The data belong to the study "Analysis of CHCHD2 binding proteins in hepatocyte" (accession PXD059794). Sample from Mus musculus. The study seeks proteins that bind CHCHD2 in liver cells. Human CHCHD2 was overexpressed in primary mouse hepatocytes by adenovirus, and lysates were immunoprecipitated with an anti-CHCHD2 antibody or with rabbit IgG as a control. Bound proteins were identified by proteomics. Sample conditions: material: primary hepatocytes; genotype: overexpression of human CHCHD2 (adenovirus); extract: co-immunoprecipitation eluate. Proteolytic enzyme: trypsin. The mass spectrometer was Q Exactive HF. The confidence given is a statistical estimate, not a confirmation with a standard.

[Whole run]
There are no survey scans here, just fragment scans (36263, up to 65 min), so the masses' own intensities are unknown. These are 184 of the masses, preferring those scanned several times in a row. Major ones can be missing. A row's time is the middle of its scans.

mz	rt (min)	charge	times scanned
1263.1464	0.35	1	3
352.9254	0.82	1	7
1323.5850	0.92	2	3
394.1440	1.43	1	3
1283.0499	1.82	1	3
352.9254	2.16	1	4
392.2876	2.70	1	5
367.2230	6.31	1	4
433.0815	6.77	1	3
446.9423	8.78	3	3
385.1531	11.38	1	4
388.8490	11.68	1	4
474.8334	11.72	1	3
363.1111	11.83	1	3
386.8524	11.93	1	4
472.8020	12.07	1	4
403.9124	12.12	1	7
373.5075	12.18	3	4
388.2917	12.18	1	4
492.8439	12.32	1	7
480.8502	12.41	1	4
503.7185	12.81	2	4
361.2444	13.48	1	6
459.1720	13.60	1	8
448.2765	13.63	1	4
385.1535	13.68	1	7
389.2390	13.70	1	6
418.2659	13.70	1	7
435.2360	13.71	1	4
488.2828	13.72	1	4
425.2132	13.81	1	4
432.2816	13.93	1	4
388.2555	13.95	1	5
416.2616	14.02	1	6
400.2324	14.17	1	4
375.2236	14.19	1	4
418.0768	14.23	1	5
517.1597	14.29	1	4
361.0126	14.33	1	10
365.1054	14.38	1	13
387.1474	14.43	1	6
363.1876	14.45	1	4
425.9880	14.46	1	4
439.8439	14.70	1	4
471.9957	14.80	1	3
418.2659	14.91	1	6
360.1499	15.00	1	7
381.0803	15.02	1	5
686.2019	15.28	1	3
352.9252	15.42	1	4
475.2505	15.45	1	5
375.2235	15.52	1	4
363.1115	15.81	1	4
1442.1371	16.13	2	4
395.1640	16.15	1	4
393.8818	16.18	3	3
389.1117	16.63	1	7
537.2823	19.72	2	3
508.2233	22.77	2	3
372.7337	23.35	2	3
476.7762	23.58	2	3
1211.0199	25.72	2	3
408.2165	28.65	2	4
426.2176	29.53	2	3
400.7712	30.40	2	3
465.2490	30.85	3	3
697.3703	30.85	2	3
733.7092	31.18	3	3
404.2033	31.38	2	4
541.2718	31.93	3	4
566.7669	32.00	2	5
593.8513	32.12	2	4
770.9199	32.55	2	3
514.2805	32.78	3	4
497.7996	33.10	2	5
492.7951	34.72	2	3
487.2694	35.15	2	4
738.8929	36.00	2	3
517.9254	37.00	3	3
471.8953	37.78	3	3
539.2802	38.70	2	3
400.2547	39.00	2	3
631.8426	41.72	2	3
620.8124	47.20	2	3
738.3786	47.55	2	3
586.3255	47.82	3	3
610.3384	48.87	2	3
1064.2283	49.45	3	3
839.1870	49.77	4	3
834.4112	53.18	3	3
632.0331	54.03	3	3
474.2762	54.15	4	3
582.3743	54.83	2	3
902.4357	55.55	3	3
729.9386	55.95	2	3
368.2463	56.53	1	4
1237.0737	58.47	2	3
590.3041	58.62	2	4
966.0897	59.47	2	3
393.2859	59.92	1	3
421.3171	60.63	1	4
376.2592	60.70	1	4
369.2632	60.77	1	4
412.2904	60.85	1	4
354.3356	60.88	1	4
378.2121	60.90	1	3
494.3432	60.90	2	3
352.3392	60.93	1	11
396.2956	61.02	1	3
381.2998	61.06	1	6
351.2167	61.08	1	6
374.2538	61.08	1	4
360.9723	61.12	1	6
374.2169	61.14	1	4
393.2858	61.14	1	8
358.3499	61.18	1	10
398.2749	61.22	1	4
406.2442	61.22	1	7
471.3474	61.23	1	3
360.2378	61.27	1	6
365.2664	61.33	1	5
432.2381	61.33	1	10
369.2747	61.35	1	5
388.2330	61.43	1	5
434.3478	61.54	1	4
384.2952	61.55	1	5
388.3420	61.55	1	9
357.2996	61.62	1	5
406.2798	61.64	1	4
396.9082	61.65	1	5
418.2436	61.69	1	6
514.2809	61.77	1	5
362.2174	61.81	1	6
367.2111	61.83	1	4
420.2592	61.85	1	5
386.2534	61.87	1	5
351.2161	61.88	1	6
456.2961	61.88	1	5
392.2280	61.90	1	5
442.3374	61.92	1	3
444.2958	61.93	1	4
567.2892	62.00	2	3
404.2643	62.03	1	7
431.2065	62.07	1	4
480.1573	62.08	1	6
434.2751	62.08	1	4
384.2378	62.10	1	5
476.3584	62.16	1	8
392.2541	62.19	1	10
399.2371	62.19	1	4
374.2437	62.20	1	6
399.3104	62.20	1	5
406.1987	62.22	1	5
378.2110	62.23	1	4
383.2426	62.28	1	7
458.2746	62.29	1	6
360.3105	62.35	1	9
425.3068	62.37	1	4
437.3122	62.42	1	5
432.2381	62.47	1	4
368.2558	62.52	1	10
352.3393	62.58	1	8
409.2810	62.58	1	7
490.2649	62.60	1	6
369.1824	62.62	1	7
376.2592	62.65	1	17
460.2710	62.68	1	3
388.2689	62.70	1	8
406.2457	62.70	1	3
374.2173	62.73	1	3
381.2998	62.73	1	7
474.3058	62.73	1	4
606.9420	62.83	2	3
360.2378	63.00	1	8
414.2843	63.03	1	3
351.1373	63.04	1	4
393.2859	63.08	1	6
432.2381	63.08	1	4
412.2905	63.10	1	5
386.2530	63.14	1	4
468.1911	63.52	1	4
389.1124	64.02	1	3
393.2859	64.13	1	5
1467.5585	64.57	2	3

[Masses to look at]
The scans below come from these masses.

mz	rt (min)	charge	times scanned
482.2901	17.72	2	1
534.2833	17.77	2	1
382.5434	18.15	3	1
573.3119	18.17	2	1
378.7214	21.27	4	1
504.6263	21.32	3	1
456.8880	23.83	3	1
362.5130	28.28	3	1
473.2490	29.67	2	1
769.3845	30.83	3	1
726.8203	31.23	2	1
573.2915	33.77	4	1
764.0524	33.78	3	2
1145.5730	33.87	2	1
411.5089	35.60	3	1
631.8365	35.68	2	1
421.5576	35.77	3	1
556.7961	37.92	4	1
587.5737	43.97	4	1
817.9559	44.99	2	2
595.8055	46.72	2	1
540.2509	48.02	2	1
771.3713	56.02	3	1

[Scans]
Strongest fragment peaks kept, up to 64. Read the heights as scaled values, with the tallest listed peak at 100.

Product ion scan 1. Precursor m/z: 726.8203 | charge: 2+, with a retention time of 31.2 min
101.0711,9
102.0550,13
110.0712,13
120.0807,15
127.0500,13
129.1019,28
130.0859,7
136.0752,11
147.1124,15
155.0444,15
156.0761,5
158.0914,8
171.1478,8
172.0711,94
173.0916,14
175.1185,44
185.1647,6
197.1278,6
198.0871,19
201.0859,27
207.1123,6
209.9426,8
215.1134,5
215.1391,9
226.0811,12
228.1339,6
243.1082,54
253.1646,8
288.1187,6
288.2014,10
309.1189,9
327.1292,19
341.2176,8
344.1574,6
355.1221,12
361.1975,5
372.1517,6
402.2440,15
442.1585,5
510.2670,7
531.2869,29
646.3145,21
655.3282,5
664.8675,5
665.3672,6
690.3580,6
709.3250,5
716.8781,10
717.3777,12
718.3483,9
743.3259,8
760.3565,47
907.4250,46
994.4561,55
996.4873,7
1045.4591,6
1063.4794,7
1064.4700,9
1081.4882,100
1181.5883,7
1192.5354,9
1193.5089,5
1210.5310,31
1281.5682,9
Shortlist: {"GNAESSFNDENLR": "99%"}
Matched peaks: y(1) +R at 175.12 | y(2) +L at 288.20 | y(3) +N at 402.24 | y(4) +E at 531.29 | y(5) +D at 646.31 | y(6) +N at 760.36 | y(7) +F at 907.43 | y(8) +S at 994.46 | y(9) +S at 1081.49 | y(10) +E at 1210.53 | y(11) +A at 1281.57 | b(2) +GN at 172.07 | b(3) +A at 243.11 | b(4) +E at 372.15 | y(1)-NH3 at 158.09 | y(6)-NH3 at 743.33 | y(9)-H2O at 1063.48 | y(9)-NH3 at 1064.47 | y(10)-NH3 at 1193.51 | b(2)-NH3 at 155.04 | b(3)-NH3 at 226.08 | b(4)-NH3 at 355.12 | b(5)-NH3 at 442.16 | a(3) at 215.11 | a(4) at 344.16 | int(AE-CO) at 173.09 | int(AE) at 201.09 | int(NL) at 228.13 | int(AES) at 288.12 | immonium E at 102.06 | immonium F at 120.08

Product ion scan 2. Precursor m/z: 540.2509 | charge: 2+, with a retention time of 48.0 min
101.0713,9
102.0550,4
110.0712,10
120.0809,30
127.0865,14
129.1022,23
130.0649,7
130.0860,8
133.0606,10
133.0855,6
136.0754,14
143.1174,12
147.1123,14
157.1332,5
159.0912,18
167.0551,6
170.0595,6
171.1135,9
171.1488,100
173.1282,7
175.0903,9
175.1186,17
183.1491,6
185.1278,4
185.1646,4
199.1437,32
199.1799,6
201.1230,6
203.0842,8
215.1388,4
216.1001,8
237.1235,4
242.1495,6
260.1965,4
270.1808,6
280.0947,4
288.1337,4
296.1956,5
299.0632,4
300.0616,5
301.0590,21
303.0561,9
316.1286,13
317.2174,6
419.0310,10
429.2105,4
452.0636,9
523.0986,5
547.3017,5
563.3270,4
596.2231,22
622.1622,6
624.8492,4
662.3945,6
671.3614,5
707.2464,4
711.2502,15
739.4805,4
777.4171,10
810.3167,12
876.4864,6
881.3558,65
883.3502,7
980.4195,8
Shortlist: unknown

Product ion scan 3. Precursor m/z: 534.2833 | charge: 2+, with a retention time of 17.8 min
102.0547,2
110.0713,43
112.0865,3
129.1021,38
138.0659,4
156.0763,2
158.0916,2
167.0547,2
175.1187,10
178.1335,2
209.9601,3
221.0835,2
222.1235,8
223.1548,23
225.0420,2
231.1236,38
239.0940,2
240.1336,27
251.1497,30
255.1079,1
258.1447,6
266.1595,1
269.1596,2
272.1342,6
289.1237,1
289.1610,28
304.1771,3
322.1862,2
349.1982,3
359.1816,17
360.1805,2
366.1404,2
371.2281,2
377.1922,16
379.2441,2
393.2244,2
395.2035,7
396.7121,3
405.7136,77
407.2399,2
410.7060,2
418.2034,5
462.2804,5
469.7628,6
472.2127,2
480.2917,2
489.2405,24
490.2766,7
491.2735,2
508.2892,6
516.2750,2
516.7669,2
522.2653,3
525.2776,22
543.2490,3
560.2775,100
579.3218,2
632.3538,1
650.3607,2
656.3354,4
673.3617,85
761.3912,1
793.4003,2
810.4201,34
Shortlist: {"EKHLAAENR": "99%"}
Matched peaks: y(1) +R at 175.12 | y(2) +N at 289.16 | y(3) +E at 418.20 | y(4) +A at 489.24 | y(5) +A at 560.28 | y(6) +L at 673.36 | y(7) +H at 810.42 | y(7)++ at 405.71 | y(8)++ +K at 469.76 | b(2) +EK at 258.14 | b(3) +H at 395.20 | b(4) +L at 508.29 | b(5) +A at 579.32 | b(6) +A at 650.36 | y(1)-NH3 at 158.09 | y(2)-NH3 at 272.13 | y(4)-NH3 at 472.21 | y(5)-NH3 at 543.25 | y(6)-NH3 at 656.34 | y(7)-NH3 at 793.40 | y(7)-H2O++ at 396.71 | b(2)-H2O at 240.13 | b(3)-H2O at 377.19 | b(4)-H2O at 490.28 | b(6)-H2O at 632.35 | b(7)-H2O at 761.39 | a(1) at 102.05 | a(4) at 480.29 | p-H2O++ at 525.28 | int(HL-CO) at 223.15 | int(HL) at 251.15 | int(KH) at 266.16 | int(HLA) at 322.19 | int(KHL) at 379.24 | int(HLAA) at 393.22 | immonium H at 110.07 | immonium R-NH3 at 112.09

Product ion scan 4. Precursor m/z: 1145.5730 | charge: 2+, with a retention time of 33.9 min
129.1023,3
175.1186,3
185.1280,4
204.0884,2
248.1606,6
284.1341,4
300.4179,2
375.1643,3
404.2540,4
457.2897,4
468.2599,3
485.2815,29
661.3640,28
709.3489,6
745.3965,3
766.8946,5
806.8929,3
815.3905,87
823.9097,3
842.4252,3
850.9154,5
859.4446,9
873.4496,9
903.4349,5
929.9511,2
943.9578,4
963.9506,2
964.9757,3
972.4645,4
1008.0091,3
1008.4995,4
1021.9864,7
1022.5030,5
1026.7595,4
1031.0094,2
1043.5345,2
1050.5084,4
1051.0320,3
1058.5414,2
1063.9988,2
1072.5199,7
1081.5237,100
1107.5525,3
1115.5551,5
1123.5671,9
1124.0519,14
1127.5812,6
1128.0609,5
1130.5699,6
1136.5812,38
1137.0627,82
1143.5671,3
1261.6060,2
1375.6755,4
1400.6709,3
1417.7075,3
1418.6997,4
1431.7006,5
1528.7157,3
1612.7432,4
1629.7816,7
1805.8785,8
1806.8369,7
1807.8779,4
Shortlist: {"IASGRPYNPSMSRPDAWGVTK": "98%"}
Matched peaks: y(2) +TK at 248.16 | y(4) +GV at 404.25 | y(6) +AW at 661.36 | y(8) +PD at 873.45 | y(13) at 1431.70 | y(16) +PYN at 1805.88 | y(16)++ at 903.43 | b(2) +IA at 185.13 | b(5) +SGR at 485.28 | b(7) +PY at 745.40 | b(8) +N at 859.44 | b(10) +PS at 1043.53 | b(12) +MS at 1261.61 | b(13) +R at 1417.71 | b(13)++ at 709.35 | b(15) +PD at 1629.78 | b(15)++ at 815.39 | b(16)++ +A at 850.92 | b(17)++ +W at 943.96 | b(18)++ +G at 972.46 | b(19)++ +V at 1021.99 | b(20)++ +T at 1072.52 | y(1)-H2O at 129.10 | y(14)-NH3 at 1528.72 | b(5)-NH3 at 468.26 | b(8)-NH3 at 842.43 | b(13)-NH3 at 1400.67 | b(15)-NH3 at 1612.74 | b(15)-NH3++ at 806.89 | b(18)-NH3++ at 963.95 | b(20)-NH3++ at 1064.00 | a(5) at 457.29 | p-H2O++ at 1136.58 | p-NH3++ at 1137.06 | int(PYN) at 375.16 | b(13) isotope at 1418.70

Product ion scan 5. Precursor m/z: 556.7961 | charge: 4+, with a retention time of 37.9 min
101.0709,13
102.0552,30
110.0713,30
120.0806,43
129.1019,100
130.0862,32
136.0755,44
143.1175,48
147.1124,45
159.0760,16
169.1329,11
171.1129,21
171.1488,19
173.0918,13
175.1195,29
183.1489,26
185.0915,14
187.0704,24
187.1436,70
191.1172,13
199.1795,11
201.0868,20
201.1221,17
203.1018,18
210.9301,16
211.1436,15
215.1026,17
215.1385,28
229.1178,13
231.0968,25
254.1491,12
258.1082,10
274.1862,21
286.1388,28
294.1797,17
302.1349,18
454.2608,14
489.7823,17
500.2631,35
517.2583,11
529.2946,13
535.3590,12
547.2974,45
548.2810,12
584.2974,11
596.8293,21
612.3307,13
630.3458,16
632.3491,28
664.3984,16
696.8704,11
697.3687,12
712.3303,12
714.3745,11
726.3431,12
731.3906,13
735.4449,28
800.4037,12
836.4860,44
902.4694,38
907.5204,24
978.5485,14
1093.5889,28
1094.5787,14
Shortlist: {"TLKGETTTEAVDAATAEK[Methyl]VFK": "85%", "none of these": "15%"}
Matched peaks: y(1) +K at 147.11 | y(2) +F at 294.18 | y(4) +K[Methyl]V at 535.36 | y(5) +E at 664.40 | y(6) +A at 735.44 | y(7) +T at 836.49 | y(8) +A at 907.52 | y(8)++ at 454.26 | y(9) +A at 978.55 | y(9)++ at 489.78 | y(10) +D at 1093.59 | y(10)++ at 547.30 | y(11)++ +V at 596.83 | y(12)++ +A at 632.35 | y(13)++ +E at 696.87 | b(2) +TL at 215.14 | b(5) +KGE at 529.29 | b(6) +T at 630.35 | b(7) +T at 731.39 | y(1)-H2O at 129.10 | y(1)-NH3 at 130.09 | b(6)-H2O at 612.33 | b(7)-NH3 at 714.37 | a(2) at 187.14 | int(AV-CO) at 143.12 | int(GE-CO) at 159.08 | int(AV) at 171.11 | int(AT) at 173.09 | int(TT-H2O) at 185.09 | int(GE) at 187.07 | int(EA) at 201.09 | int(TT) at 203.10 | int(VD) at 215.10 | int(ET) at 231.10 | int(DAA) at 258.11 | int(AVD) at 286.14 | int(TEA) at 302.13 | immonium E at 102.06 | immonium F at 120.08 | y(13)++ isotope at 697.37

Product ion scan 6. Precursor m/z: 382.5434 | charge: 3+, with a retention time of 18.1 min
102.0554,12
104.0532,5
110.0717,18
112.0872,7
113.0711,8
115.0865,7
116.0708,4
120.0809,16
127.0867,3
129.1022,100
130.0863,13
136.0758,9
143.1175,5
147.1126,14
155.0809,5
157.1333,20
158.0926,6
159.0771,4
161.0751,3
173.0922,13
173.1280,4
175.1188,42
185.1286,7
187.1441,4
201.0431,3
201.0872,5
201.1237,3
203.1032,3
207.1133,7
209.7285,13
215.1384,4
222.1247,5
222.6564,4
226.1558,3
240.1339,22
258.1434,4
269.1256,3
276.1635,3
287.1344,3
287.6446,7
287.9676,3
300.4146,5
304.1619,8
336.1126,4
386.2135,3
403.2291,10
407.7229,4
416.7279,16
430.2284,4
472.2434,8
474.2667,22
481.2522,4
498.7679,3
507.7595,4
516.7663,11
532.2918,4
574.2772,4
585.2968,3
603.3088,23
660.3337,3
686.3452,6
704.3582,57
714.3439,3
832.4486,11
Shortlist: {"LAEKTEAVER": "99%"}
Matched peaks: y(1) +R at 175.12 | y(2) +E at 304.16 | y(3) +V at 403.23 | y(4) +A at 474.27 | y(5) +E at 603.31 | y(6) +T at 704.36 | y(7) +K at 832.45 | y(7)++ at 416.73 | y(8)++ +E at 481.25 | y(9)++ +A at 516.77 | b(2) +LA at 185.13 | y(1)-NH3 at 158.09 | y(2)-NH3 at 287.13 | y(5)-H2O at 585.30 | y(6)-H2O at 686.35 | y(7)-H2O++ at 407.72 | y(8)-H2O++ at 472.24 | y(9)-H2O++ at 507.76 | a(2) at 157.13 | int(AE-CO) at 173.09 | int(AE) at 201.09 | int(EK-H2O) at 240.13 | int(EK) at 258.14 | int(AEKT) at 430.23 | immonium E at 102.06 | immonium R-NH3 at 112.09

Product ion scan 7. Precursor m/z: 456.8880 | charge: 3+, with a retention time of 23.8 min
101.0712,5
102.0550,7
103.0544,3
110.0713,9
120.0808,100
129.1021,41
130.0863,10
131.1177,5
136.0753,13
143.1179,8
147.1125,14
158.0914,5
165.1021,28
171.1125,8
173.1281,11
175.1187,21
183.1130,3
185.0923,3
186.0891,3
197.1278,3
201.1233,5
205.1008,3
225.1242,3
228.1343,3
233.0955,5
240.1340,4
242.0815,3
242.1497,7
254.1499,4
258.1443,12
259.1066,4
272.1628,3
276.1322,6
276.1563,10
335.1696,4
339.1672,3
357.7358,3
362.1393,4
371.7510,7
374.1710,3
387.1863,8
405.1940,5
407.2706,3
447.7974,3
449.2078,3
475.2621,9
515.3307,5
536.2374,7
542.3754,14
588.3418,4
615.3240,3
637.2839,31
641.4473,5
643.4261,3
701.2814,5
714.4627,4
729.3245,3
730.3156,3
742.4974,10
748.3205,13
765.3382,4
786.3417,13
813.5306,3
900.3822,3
Shortlist: unknown

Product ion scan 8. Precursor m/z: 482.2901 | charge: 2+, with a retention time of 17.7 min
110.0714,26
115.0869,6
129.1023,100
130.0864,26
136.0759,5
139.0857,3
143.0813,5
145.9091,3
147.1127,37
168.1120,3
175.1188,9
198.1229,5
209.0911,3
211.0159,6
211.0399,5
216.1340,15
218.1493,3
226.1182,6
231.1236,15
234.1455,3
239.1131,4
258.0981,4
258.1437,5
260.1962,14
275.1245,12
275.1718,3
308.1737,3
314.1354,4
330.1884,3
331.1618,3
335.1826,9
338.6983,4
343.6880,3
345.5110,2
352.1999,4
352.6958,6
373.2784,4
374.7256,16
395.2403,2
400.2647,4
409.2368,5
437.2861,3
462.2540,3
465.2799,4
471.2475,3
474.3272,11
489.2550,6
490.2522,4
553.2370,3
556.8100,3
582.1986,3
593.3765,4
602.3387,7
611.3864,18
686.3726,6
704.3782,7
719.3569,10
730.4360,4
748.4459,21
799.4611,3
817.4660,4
Shortlist: {"SKHHTLLK": "99%"}
Matched peaks: y(1) +K at 147.11 | y(2) +L at 260.20 | y(3) +L at 373.28 | y(4) +T at 474.33 | y(5) +H at 611.39 | y(6) +H at 748.45 | y(6)++ at 374.73 | b(2) +SK at 216.13 | b(4) +HH at 490.25 | b(6) +TL at 704.38 | b(6)++ at 352.70 | b(7) +L at 817.47 | b(7)++ at 409.24 | y(1)-H2O at 129.10 | y(1)-NH3 at 130.09 | y(5)-H2O at 593.38 | y(6)-H2O at 730.44 | b(2)-H2O at 198.12 | b(3)-H2O at 335.18 | b(6)-H2O at 686.37 | b(6)-H2O++ at 343.69 | b(7)-H2O at 799.46 | a(4) at 462.25 | int(HT) at 239.11 | int(HH) at 275.12 | int(HTL) at 352.20 | int(HTLL) at 465.28 | int(HHTL) at 489.26 | immonium H at 110.07

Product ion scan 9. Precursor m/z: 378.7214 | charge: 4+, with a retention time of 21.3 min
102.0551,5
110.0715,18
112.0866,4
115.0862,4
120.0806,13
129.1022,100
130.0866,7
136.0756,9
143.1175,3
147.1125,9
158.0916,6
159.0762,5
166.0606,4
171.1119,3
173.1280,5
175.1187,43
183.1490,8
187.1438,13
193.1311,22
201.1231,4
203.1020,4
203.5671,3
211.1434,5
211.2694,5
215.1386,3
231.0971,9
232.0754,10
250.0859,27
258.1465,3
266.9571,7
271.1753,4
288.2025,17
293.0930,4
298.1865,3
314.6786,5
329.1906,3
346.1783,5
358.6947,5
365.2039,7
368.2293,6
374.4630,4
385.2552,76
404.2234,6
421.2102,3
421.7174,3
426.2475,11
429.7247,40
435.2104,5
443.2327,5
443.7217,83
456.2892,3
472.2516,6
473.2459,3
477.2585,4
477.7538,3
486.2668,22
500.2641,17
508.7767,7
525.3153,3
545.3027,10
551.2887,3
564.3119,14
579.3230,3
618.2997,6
Shortlist: {"RTVDREELKPIR": "99%"}
Matched peaks: y(1) +R at 175.12 | y(2) +I at 288.20 | y(3) +P at 385.26 | y(3)++ at 193.13 | b(4) at 472.25 | b(5)++ +R at 314.68 | b(7)++ +EE at 443.72 | b(8)++ +L at 500.26 | b(9)++ +K at 564.31 | y(1)-NH3 at 158.09 | y(2)-NH3 at 271.18 | y(3)-NH3 at 368.23 | b(7)-NH3++ at 435.21 | p-NH3++++ at 374.46 | int(TV-CO) at 173.13 | int(PI-CO) at 183.15 | int(TV) at 201.12 | int(PI) at 211.14 | immonium E at 102.06 | immonium R-NH3 at 112.09

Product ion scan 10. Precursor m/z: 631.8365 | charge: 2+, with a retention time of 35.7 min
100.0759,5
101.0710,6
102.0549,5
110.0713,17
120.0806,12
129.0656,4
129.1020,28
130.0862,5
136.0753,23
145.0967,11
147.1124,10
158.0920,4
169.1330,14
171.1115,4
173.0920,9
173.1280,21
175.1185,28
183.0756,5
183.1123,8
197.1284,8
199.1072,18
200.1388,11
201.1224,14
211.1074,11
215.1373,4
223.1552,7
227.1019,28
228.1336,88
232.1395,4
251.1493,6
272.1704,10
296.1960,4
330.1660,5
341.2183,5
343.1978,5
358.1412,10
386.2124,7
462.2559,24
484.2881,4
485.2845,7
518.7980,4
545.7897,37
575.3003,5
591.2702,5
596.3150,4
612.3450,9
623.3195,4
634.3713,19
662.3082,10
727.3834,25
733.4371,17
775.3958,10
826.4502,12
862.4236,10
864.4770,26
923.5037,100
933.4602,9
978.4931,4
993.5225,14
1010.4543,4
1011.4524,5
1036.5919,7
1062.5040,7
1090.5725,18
Shortlist: {"ATPEMVSMLKR": "99%"}
Matched peaks: y(1) +R at 175.12 | y(5) at 634.37 | y(6) +V at 733.44 | y(7) +M at 864.48 | y(8) +E at 993.52 | y(9) +P at 1090.57 | y(9)++ at 545.79 | y(10)++ +T at 596.32 | b(2) +AT at 173.09 | y(1)-NH3 at 158.09 | a(2) at 145.10 | p-NH3++ at 623.32 | int(PEM) at 358.14 | immonium E at 102.05
Likely co-fragmented peptide: LNIPVNQVNPR (2+, m/z 632.36): b(2) at 228.13 | y(2) at 272.17 | b(3) at 341.22 | y(3) at 386.21 | y(4) at 485.28 | y(6) at 727.38 | y(7) at 826.45 | y(8) at 923.50 | y(9) at 1036.59

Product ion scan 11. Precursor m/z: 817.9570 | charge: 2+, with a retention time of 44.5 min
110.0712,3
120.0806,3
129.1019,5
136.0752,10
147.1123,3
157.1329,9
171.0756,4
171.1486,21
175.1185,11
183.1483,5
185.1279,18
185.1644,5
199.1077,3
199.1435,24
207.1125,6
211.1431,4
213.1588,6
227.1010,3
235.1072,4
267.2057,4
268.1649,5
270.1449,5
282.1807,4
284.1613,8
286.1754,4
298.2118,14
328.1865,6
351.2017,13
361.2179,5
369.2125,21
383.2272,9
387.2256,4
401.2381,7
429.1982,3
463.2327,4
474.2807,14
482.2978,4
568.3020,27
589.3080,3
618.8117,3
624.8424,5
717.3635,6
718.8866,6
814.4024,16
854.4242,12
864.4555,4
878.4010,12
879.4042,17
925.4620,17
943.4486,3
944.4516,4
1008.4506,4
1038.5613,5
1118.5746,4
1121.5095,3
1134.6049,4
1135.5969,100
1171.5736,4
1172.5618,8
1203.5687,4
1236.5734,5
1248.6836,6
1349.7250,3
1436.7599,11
Shortlist: none found

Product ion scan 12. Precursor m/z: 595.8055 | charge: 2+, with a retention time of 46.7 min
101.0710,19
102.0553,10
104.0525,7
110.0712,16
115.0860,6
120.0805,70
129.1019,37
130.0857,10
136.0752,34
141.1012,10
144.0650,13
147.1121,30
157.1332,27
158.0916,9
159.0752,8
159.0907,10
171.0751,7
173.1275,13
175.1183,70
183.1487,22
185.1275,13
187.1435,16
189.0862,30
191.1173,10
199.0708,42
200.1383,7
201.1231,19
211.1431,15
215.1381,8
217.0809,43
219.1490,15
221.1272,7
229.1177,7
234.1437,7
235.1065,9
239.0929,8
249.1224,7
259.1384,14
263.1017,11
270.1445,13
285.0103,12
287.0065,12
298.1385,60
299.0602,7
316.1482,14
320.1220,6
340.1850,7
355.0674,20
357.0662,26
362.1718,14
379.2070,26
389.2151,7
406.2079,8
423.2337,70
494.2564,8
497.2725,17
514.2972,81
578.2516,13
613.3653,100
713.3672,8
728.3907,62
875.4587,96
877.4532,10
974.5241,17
Shortlist: {"DTVFDVPIER": "99%"}
Matched peaks: y(1) +R at 175.12 | y(4) +PIE at 514.30 | y(5) +V at 613.37 | y(6) +D at 728.39 | y(7) +F at 875.46 | y(8) +V at 974.52 | b(2) +DT at 217.08 | b(3) +V at 316.15 | y(1)-NH3 at 158.09 | y(4)-NH3 at 497.27 | b(2)-H2O at 199.07 | b(3)-H2O at 298.14 | a(2) at 189.09 | int(TV-CO) at 173.13 | int(PI-CO) at 183.15 | int(TV) at 201.12 | int(PI) at 211.14 | int(FD-CO) at 235.11 | int(FD) at 263.10 | int(PIE) at 340.19 | int(VFD) at 362.17 | immonium E at 102.06 | immonium F at 120.08

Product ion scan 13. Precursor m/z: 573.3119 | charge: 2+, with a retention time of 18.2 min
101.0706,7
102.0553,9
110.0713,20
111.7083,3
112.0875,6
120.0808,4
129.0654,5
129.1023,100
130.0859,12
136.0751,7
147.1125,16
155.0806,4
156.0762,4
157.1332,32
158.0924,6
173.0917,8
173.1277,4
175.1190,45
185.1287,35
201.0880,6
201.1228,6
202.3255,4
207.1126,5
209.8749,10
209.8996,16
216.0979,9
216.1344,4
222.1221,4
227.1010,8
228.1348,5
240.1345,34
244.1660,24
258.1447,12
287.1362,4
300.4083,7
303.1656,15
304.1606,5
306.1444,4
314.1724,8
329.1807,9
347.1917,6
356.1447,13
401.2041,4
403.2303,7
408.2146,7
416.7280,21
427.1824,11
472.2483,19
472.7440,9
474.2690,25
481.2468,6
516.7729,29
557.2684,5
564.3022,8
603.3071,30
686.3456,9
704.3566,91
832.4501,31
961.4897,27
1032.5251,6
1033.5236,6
The same neutral mass as scan 6, in a different charge state and at about the same time. Recurring here: that scan's y(3), y(4), y(5), y(6), y(7), y(7)++, y(8)++ and y(9)++.
Shortlist: {"LAEKTEAVER": "99%"}
Matched peaks: y(1) +R at 175.12 | y(2) +E at 304.16 | y(3) +V at 403.23 | y(4) +A at 474.27 | y(5) +E at 603.31 | y(6) +T at 704.36 | y(7) +K at 832.45 | y(7)++ at 416.73 | y(8) +E at 961.49 | y(8)++ at 481.25 | y(9) +A at 1032.53 | y(9)++ at 516.77 | b(2) +LA at 185.13 | b(3) +E at 314.17 | y(1)-NH3 at 158.09 | y(2)-NH3 at 287.14 | y(6)-H2O at 686.35 | y(7)-NH3++ at 408.21 | y(8)-H2O++ at 472.25 | y(8)-NH3++ at 472.74 | a(2) at 157.13 | p-H2O++ at 564.30 | int(AE-CO) at 173.09 | int(AE) at 201.09 | int(EK-H2O) at 240.13 | int(EK) at 258.14 | int(AEK) at 329.18 | int(TEAV) at 401.20 | immonium E at 102.06 | immonium R-NH3 at 112.09 | y(9) isotope at 1033.52

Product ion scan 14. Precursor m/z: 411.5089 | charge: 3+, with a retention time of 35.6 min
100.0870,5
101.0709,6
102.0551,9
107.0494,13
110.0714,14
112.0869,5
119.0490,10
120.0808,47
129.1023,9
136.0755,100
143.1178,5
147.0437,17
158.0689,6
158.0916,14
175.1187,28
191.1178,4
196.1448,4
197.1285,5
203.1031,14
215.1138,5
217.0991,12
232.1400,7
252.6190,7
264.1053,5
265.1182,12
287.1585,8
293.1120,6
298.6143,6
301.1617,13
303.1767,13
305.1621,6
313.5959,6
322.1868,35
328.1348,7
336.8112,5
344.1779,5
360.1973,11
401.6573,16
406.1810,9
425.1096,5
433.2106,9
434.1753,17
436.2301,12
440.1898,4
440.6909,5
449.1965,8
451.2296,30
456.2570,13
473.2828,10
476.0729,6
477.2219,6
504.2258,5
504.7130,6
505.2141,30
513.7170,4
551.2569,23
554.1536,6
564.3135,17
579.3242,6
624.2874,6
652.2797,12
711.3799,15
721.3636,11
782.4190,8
Shortlist: not identified

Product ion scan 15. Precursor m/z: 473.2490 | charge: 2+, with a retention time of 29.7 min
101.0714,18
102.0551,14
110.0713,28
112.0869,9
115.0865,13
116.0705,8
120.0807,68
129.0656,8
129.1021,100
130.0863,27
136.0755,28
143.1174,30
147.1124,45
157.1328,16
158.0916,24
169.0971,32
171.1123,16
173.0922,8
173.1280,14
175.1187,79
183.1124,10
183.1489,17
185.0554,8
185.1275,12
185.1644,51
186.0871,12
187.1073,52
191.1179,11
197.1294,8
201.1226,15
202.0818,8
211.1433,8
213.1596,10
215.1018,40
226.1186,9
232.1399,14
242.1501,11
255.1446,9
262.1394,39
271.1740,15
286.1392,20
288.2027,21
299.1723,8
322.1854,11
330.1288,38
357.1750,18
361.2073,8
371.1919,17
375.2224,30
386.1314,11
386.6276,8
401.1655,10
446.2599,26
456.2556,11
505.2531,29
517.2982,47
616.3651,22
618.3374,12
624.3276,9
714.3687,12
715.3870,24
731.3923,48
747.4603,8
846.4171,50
Shortlist: {"VDDVAALDK": "99%"}
Matched peaks: y(1) +K at 147.11 | y(2) +D at 262.14 | y(3) +L at 375.22 | y(4) +A at 446.26 | y(5) +A at 517.30 | y(6) +V at 616.37 | y(7) +D at 731.39 | y(8) +D at 846.42 | b(2) +VD at 215.10 | b(3) +D at 330.13 | y(1)-H2O at 129.10 | y(1)-NH3 at 130.09 | y(7)-NH3 at 714.37 | a(2) at 187.11 | int(VAA) at 242.15 | int(DVA) at 286.14 | int(DVAA) at 357.18 | int(AALD) at 371.19 | int(DDVA) at 401.17

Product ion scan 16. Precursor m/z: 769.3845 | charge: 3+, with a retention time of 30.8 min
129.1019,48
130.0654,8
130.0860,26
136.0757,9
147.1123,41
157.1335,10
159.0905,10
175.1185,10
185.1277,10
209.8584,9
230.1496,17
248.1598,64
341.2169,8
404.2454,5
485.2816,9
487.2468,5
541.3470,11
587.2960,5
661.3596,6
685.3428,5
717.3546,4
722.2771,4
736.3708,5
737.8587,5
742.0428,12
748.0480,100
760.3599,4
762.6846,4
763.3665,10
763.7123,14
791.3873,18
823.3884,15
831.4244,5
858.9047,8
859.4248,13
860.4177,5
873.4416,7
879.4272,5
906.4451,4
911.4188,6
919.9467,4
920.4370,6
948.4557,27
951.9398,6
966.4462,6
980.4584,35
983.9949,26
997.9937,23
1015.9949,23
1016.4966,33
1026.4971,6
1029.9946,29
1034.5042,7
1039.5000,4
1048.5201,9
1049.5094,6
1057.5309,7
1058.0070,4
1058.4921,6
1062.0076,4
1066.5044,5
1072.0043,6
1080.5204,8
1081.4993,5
Against scan 4, this peptide measures about 16.00 Da heavier. Shared peaks include scan 4's b(2), b(5), y(2), y(4), y(6) and y(8). Moved by the same mass, divided by the ion's charge: that scan's b(13)++ to 717.35, b(15)++ to 823.39, b(16)++ to 858.90, b(17)++ to 951.94, b(18)++ to 980.46.
Shortlist: {"IASGRPYNPSM[Oxidation]SRPDAWGVTK": "90%"}
Matched peaks: y(1) +K at 147.11 | y(2) +T at 248.16 | y(4) +GV at 404.25 | y(6) +AW at 661.36 | y(8) +PD at 873.44 | y(16)++ at 911.42 | b(2) +IA at 185.13 | b(5) +SGR at 485.28 | b(13)++ at 717.35 | b(15)++ +PD at 823.39 | b(16)++ +A at 858.90 | b(17)++ +W at 951.94 | b(18)++ +G at 980.46 | b(19)++ +V at 1029.99 | b(20)++ +T at 1080.52 | y(1)-H2O at 129.10 | y(1)-NH3 at 130.09 | y(2)-H2O at 230.15 | y(16)-CH4SO++ at 879.43 | b(10)-NH3 at 1026.50 | b(20)-NH3++ at 1072.00 | a(2) at 157.13 | p-CH4SO+++ at 748.05 | p-H2O+++ at 763.37 | p-NH3+++ at 763.71 | immonium Y at 136.08 | immonium W at 159.09

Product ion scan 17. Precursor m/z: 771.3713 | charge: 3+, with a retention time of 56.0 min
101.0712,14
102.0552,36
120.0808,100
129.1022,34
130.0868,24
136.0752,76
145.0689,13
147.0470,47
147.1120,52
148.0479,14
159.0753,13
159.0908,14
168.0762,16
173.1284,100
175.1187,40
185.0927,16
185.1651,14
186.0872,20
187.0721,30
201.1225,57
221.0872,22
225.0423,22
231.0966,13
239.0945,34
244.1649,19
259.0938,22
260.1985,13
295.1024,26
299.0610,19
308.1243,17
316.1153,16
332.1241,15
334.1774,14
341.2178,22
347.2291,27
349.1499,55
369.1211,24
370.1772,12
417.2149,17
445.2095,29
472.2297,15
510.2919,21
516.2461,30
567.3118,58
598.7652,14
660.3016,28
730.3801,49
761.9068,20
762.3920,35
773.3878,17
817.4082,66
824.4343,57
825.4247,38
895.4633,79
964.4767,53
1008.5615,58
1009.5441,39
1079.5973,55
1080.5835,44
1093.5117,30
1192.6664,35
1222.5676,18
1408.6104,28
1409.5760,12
Shortlist: {"SLTTSGMLLGEEEFSYGYSLK": "99%"}
Matched peaks: y(1) +K at 147.11 | y(2) +L at 260.20 | y(3) +S at 347.23 | y(4) +Y at 510.29 | y(5) +G at 567.31 | y(6) +Y at 730.38 | y(7) +S at 817.41 | y(8) +F at 964.48 | y(9) +E at 1093.51 | y(10) +E at 1222.57 | y(12) +GE at 1408.61 | b(2) +SL at 201.12 | y(1)-H2O at 129.10 | y(1)-NH3 at 130.09 | b(7)-H2O at 660.30 | b(8)-H2O at 773.39 | a(2) at 173.13 | int(SYG) at 308.12 | int(GEE) at 316.12 | immonium E at 102.06 | immonium F at 120.08 | immonium Y at 136.08

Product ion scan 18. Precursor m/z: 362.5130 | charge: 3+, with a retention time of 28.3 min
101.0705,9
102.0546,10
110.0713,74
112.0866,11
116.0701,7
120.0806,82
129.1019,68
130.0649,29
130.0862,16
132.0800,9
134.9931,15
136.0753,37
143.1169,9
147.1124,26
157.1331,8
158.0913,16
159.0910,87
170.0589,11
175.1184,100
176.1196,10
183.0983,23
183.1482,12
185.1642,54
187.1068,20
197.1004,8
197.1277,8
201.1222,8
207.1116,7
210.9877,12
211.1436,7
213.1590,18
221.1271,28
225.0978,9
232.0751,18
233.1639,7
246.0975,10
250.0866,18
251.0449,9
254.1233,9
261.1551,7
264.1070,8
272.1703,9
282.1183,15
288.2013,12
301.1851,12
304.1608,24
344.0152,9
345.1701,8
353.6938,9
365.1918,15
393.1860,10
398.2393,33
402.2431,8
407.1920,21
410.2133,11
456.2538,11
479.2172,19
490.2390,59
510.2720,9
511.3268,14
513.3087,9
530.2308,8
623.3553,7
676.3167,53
Shortlist: {"KGSHWWER": "99%"}
Matched peaks: y(1) +R at 175.12 | y(2) +E at 304.16 | y(3) +W at 490.24 | y(4) +W at 676.32 | y(5)++ +H at 407.19 | y(7)++ +GS at 479.22 | b(4) at 410.21 | y(1)-NH3 at 158.09 | b(4)-NH3 at 393.19 | int(GSH-H2O) at 264.11 | int(GSH) at 282.12 | immonium E at 102.05 | immonium H at 110.07 | immonium R-NH3 at 112.09 | immonium W at 159.09 | y(1) isotope at 176.12

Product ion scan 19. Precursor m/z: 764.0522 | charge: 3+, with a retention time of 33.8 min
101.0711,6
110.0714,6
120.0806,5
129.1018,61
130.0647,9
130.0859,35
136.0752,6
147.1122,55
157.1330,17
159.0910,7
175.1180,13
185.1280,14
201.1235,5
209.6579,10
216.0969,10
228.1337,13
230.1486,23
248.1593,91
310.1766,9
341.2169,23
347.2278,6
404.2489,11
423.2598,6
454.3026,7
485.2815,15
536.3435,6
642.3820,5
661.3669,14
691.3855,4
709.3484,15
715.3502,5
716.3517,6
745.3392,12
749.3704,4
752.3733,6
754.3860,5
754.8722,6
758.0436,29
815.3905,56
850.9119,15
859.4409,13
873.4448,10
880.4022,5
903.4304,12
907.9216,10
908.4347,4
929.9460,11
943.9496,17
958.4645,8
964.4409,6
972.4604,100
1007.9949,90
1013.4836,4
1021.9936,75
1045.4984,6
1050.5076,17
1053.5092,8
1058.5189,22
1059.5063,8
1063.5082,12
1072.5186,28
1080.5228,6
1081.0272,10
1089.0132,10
The same neutral mass as scan 4, at another charge and at about the same time. Recurring here: that scan's b(18)++, b(19)++, b(20)++, y(2), y(4), y(6), y(8) and y(16)++.
Shortlist: {"IASGRPYNPSMSRPDAWGVTK": "99%"}
Matched peaks: y(1) +K at 147.11 | y(2) +T at 248.16 | y(3) +V at 347.23 | y(4) +G at 404.25 | y(6) +AW at 661.37 | y(8) +PD at 873.44 | y(13)++ at 716.35 | y(16)++ +PYN at 903.43 | y(19)++ +SGR at 1053.51 | b(2) +IA at 185.13 | b(5) +SGR at 485.28 | b(8) +PYN at 859.44 | b(13)++ at 709.35 | b(15)++ +PD at 815.39 | b(16)++ +A at 850.91 | b(17)++ +W at 943.95 | b(18)++ +G at 972.46 | b(19)++ +V at 1021.99 | b(20)++ +T at 1072.52 | y(1)-H2O at 129.10 | y(1)-NH3 at 130.09 | y(2)-H2O at 230.15 | y(20)-NH3++ at 1080.52 | b(14)-NH3++ at 749.37 | b(19)-NH3++ at 1013.48 | b(20)-H2O++ at 1063.51 | a(2) at 157.13 | p-H2O+++ at 758.04 | int(VT) at 201.12 | int(ASG) at 216.10 | immonium Y at 136.08 | immonium W at 159.09 | y(20)-NH3++ isotope at 1081.03

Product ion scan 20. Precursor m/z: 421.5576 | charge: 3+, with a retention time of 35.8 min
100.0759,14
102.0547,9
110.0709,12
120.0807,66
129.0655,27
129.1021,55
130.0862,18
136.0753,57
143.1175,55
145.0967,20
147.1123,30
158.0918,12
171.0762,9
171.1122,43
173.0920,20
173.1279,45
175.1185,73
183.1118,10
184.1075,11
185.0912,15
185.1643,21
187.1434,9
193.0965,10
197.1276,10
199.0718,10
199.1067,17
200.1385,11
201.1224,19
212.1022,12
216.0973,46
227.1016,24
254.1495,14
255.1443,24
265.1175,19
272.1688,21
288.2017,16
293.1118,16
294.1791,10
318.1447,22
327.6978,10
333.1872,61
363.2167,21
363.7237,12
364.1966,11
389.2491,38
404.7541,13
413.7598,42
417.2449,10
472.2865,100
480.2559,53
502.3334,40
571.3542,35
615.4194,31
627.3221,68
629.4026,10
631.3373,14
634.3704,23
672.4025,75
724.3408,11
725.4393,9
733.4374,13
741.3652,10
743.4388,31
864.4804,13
Same neutral mass as scan 10, at another charge and at about the same time. The peaks in common include that scan's b(2), y(1), y(5), y(6) and y(7).
Shortlist: {"ATPEMVSMLKR": "90%"}
Matched peaks: y(1) +R at 175.12 | y(5) at 634.37 | y(6) +V at 733.44 | y(7) +M at 864.48 | y(9)+++ +PE at 364.20 | b(2) +AT at 173.09 | y(1)-NH3 at 158.09 | y(3)-NH3++ at 200.14 | a(2) at 145.10 | immonium E at 102.05
Likely co-fragmented peptide: TNFFGTR (2+, m/z 421.71): b(2) at 216.10 | y(3) at 333.19 | y(4) at 480.26 | y(5) at 627.32 | y(6) at 741.37

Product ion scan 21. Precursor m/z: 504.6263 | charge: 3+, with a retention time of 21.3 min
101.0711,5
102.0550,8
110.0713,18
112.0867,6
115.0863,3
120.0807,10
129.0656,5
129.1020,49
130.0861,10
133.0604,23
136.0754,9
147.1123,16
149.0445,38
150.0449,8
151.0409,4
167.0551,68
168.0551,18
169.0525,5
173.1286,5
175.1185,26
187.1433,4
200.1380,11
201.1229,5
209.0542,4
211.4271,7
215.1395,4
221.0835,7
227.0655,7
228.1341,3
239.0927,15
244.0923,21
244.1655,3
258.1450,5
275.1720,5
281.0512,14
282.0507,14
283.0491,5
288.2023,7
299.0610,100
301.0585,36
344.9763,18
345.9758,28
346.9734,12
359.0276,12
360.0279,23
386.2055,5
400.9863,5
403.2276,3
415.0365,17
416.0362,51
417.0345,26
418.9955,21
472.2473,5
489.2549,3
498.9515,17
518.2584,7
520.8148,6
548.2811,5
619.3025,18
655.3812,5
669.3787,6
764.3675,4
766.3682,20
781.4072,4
The same neutral mass as scan 9, in a different charge state and at about the same time. The peaks in common include that scan's b(4), y(1) and y(2).
Shortlist: {"RTVDREELKPIR": "90%"}
Matched peaks: y(1) +R at 175.12 | y(2) +I at 288.20 | y(8)++ at 520.81 | b(4) at 472.25 | b(11)++ at 669.38 | p-NH3+++ at 498.95 | immonium E at 102.06 | immonium R-NH3 at 112.09
Likely co-fragmented peptide: DQFTDQQK (2+, m/z 505.23): y(1) at 147.11 | b(2) at 244.09 | y(2) at 275.17 | y(3) at 403.23 | y(4) at 518.26 | y(5) at 619.30 | y(6) at 766.37

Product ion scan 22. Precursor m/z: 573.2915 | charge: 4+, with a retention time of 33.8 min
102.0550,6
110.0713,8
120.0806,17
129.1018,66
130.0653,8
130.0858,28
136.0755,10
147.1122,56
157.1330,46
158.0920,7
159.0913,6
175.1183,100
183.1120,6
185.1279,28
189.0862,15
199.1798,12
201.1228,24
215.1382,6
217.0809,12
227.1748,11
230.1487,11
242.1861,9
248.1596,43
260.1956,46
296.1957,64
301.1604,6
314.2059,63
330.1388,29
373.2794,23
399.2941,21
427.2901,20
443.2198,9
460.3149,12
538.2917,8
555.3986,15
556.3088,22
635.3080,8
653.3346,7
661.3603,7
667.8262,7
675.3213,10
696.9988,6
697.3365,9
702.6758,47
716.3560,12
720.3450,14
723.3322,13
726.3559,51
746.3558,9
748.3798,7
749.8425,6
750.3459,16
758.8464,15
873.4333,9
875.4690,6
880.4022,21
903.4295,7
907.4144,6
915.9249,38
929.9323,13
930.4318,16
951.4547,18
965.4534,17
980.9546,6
The same neutral mass as scan 19, at another charge and at about the same time. Recurring here: scan 19's b(2), y(1), y(2), y(6), y(8), y(13)++ and y(16)++.
Shortlist: {"IASGRPYNPSMSRPDAWGVTK": "90%"}
Matched peaks: y(1) +K at 147.11 | y(2) +T at 248.16 | y(6) at 661.36 | y(8) +PD at 873.43 | y(12)++ at 667.83 | y(13)++ +P at 716.36 | y(16)++ +PYN at 903.43 | y(19)+++ +SGR at 702.68 | y(20)+++ +A at 726.36 | b(2) +IA at 185.13 | y(1)-H2O at 129.10 | y(1)-NH3 at 130.09 | y(2)-H2O at 230.15 | a(2) at 157.13 | int(SGR) at 301.16 | immonium Y at 136.08 | immonium W at 159.09

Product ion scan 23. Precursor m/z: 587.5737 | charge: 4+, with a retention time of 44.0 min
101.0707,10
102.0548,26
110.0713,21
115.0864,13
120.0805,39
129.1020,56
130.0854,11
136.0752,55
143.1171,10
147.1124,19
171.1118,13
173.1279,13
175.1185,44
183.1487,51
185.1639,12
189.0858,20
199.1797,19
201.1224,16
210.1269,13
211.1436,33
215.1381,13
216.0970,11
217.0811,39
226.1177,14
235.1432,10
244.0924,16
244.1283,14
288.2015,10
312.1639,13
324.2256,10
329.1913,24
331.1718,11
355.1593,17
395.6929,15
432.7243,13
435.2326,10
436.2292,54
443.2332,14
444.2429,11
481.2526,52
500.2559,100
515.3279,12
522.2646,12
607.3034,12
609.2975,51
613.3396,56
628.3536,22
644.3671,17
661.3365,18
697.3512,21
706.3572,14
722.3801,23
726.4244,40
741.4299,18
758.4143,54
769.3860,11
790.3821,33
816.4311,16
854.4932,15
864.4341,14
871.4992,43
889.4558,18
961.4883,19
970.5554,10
Shortlist: {"KSEVYYDKSPLTPILLGNPGR": "90%"}
Matched peaks: y(1) +R at 175.12 | y(3) +PG at 329.19 | y(4) +N at 443.23 | y(5) +G at 500.26 | y(6) +L at 613.34 | y(7) +L at 726.42 | b(4) at 444.24 | b(5) +Y at 607.30 | b(12)++ at 706.36 | y(3)-NH3 at 312.16 | b(12)-H2O++ at 697.35 | int(PIL) at 324.23 | immonium E at 102.05 | immonium Y at 136.08
Likely co-fragmented peptide: HQGLPQEVLNENLLR (3+, m/z 587.32): y(2) at 288.20 | b(4) at 436.23 | y(4) at 515.33 | y(5) at 644.37 | b(6) at 661.34 | y(6) at 758.41 | b(7) at 790.38 | y(7) at 871.50 | b(8) at 889.46

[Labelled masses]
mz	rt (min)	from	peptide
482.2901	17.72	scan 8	SKHHTLLK
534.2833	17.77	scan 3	EKHLAAENR
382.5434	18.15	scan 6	LAEKTEAVER
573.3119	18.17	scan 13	LAEKTEAVER
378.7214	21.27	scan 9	RTVDREELKPIR
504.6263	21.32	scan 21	RTVDREELKPIR
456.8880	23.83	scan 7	unknown
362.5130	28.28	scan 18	KGSHWWER
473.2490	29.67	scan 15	VDDVAALDK
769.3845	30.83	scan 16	IASGRPYNPSM[Oxidation]SRPDAWGVTK
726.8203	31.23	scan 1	GNAESSFNDENLR
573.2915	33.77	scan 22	IASGRPYNPSMSRPDAWGVTK
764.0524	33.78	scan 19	IASGRPYNPSMSRPDAWGVTK
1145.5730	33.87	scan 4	IASGRPYNPSMSRPDAWGVTK
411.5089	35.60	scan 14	unknown
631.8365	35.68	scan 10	ATPEMVSMLKR
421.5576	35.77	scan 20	ATPEMVSMLKR
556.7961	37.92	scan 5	TLKGETTTEAVDAATAEK[Methyl]VFK
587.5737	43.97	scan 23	KSEVYYDKSPLTPILLGNPGR
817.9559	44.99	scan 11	unknown
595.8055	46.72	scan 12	DTVFDVPIER
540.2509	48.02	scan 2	unknown
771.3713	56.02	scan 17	SLTTSGMLLGEEEFSYGYSLK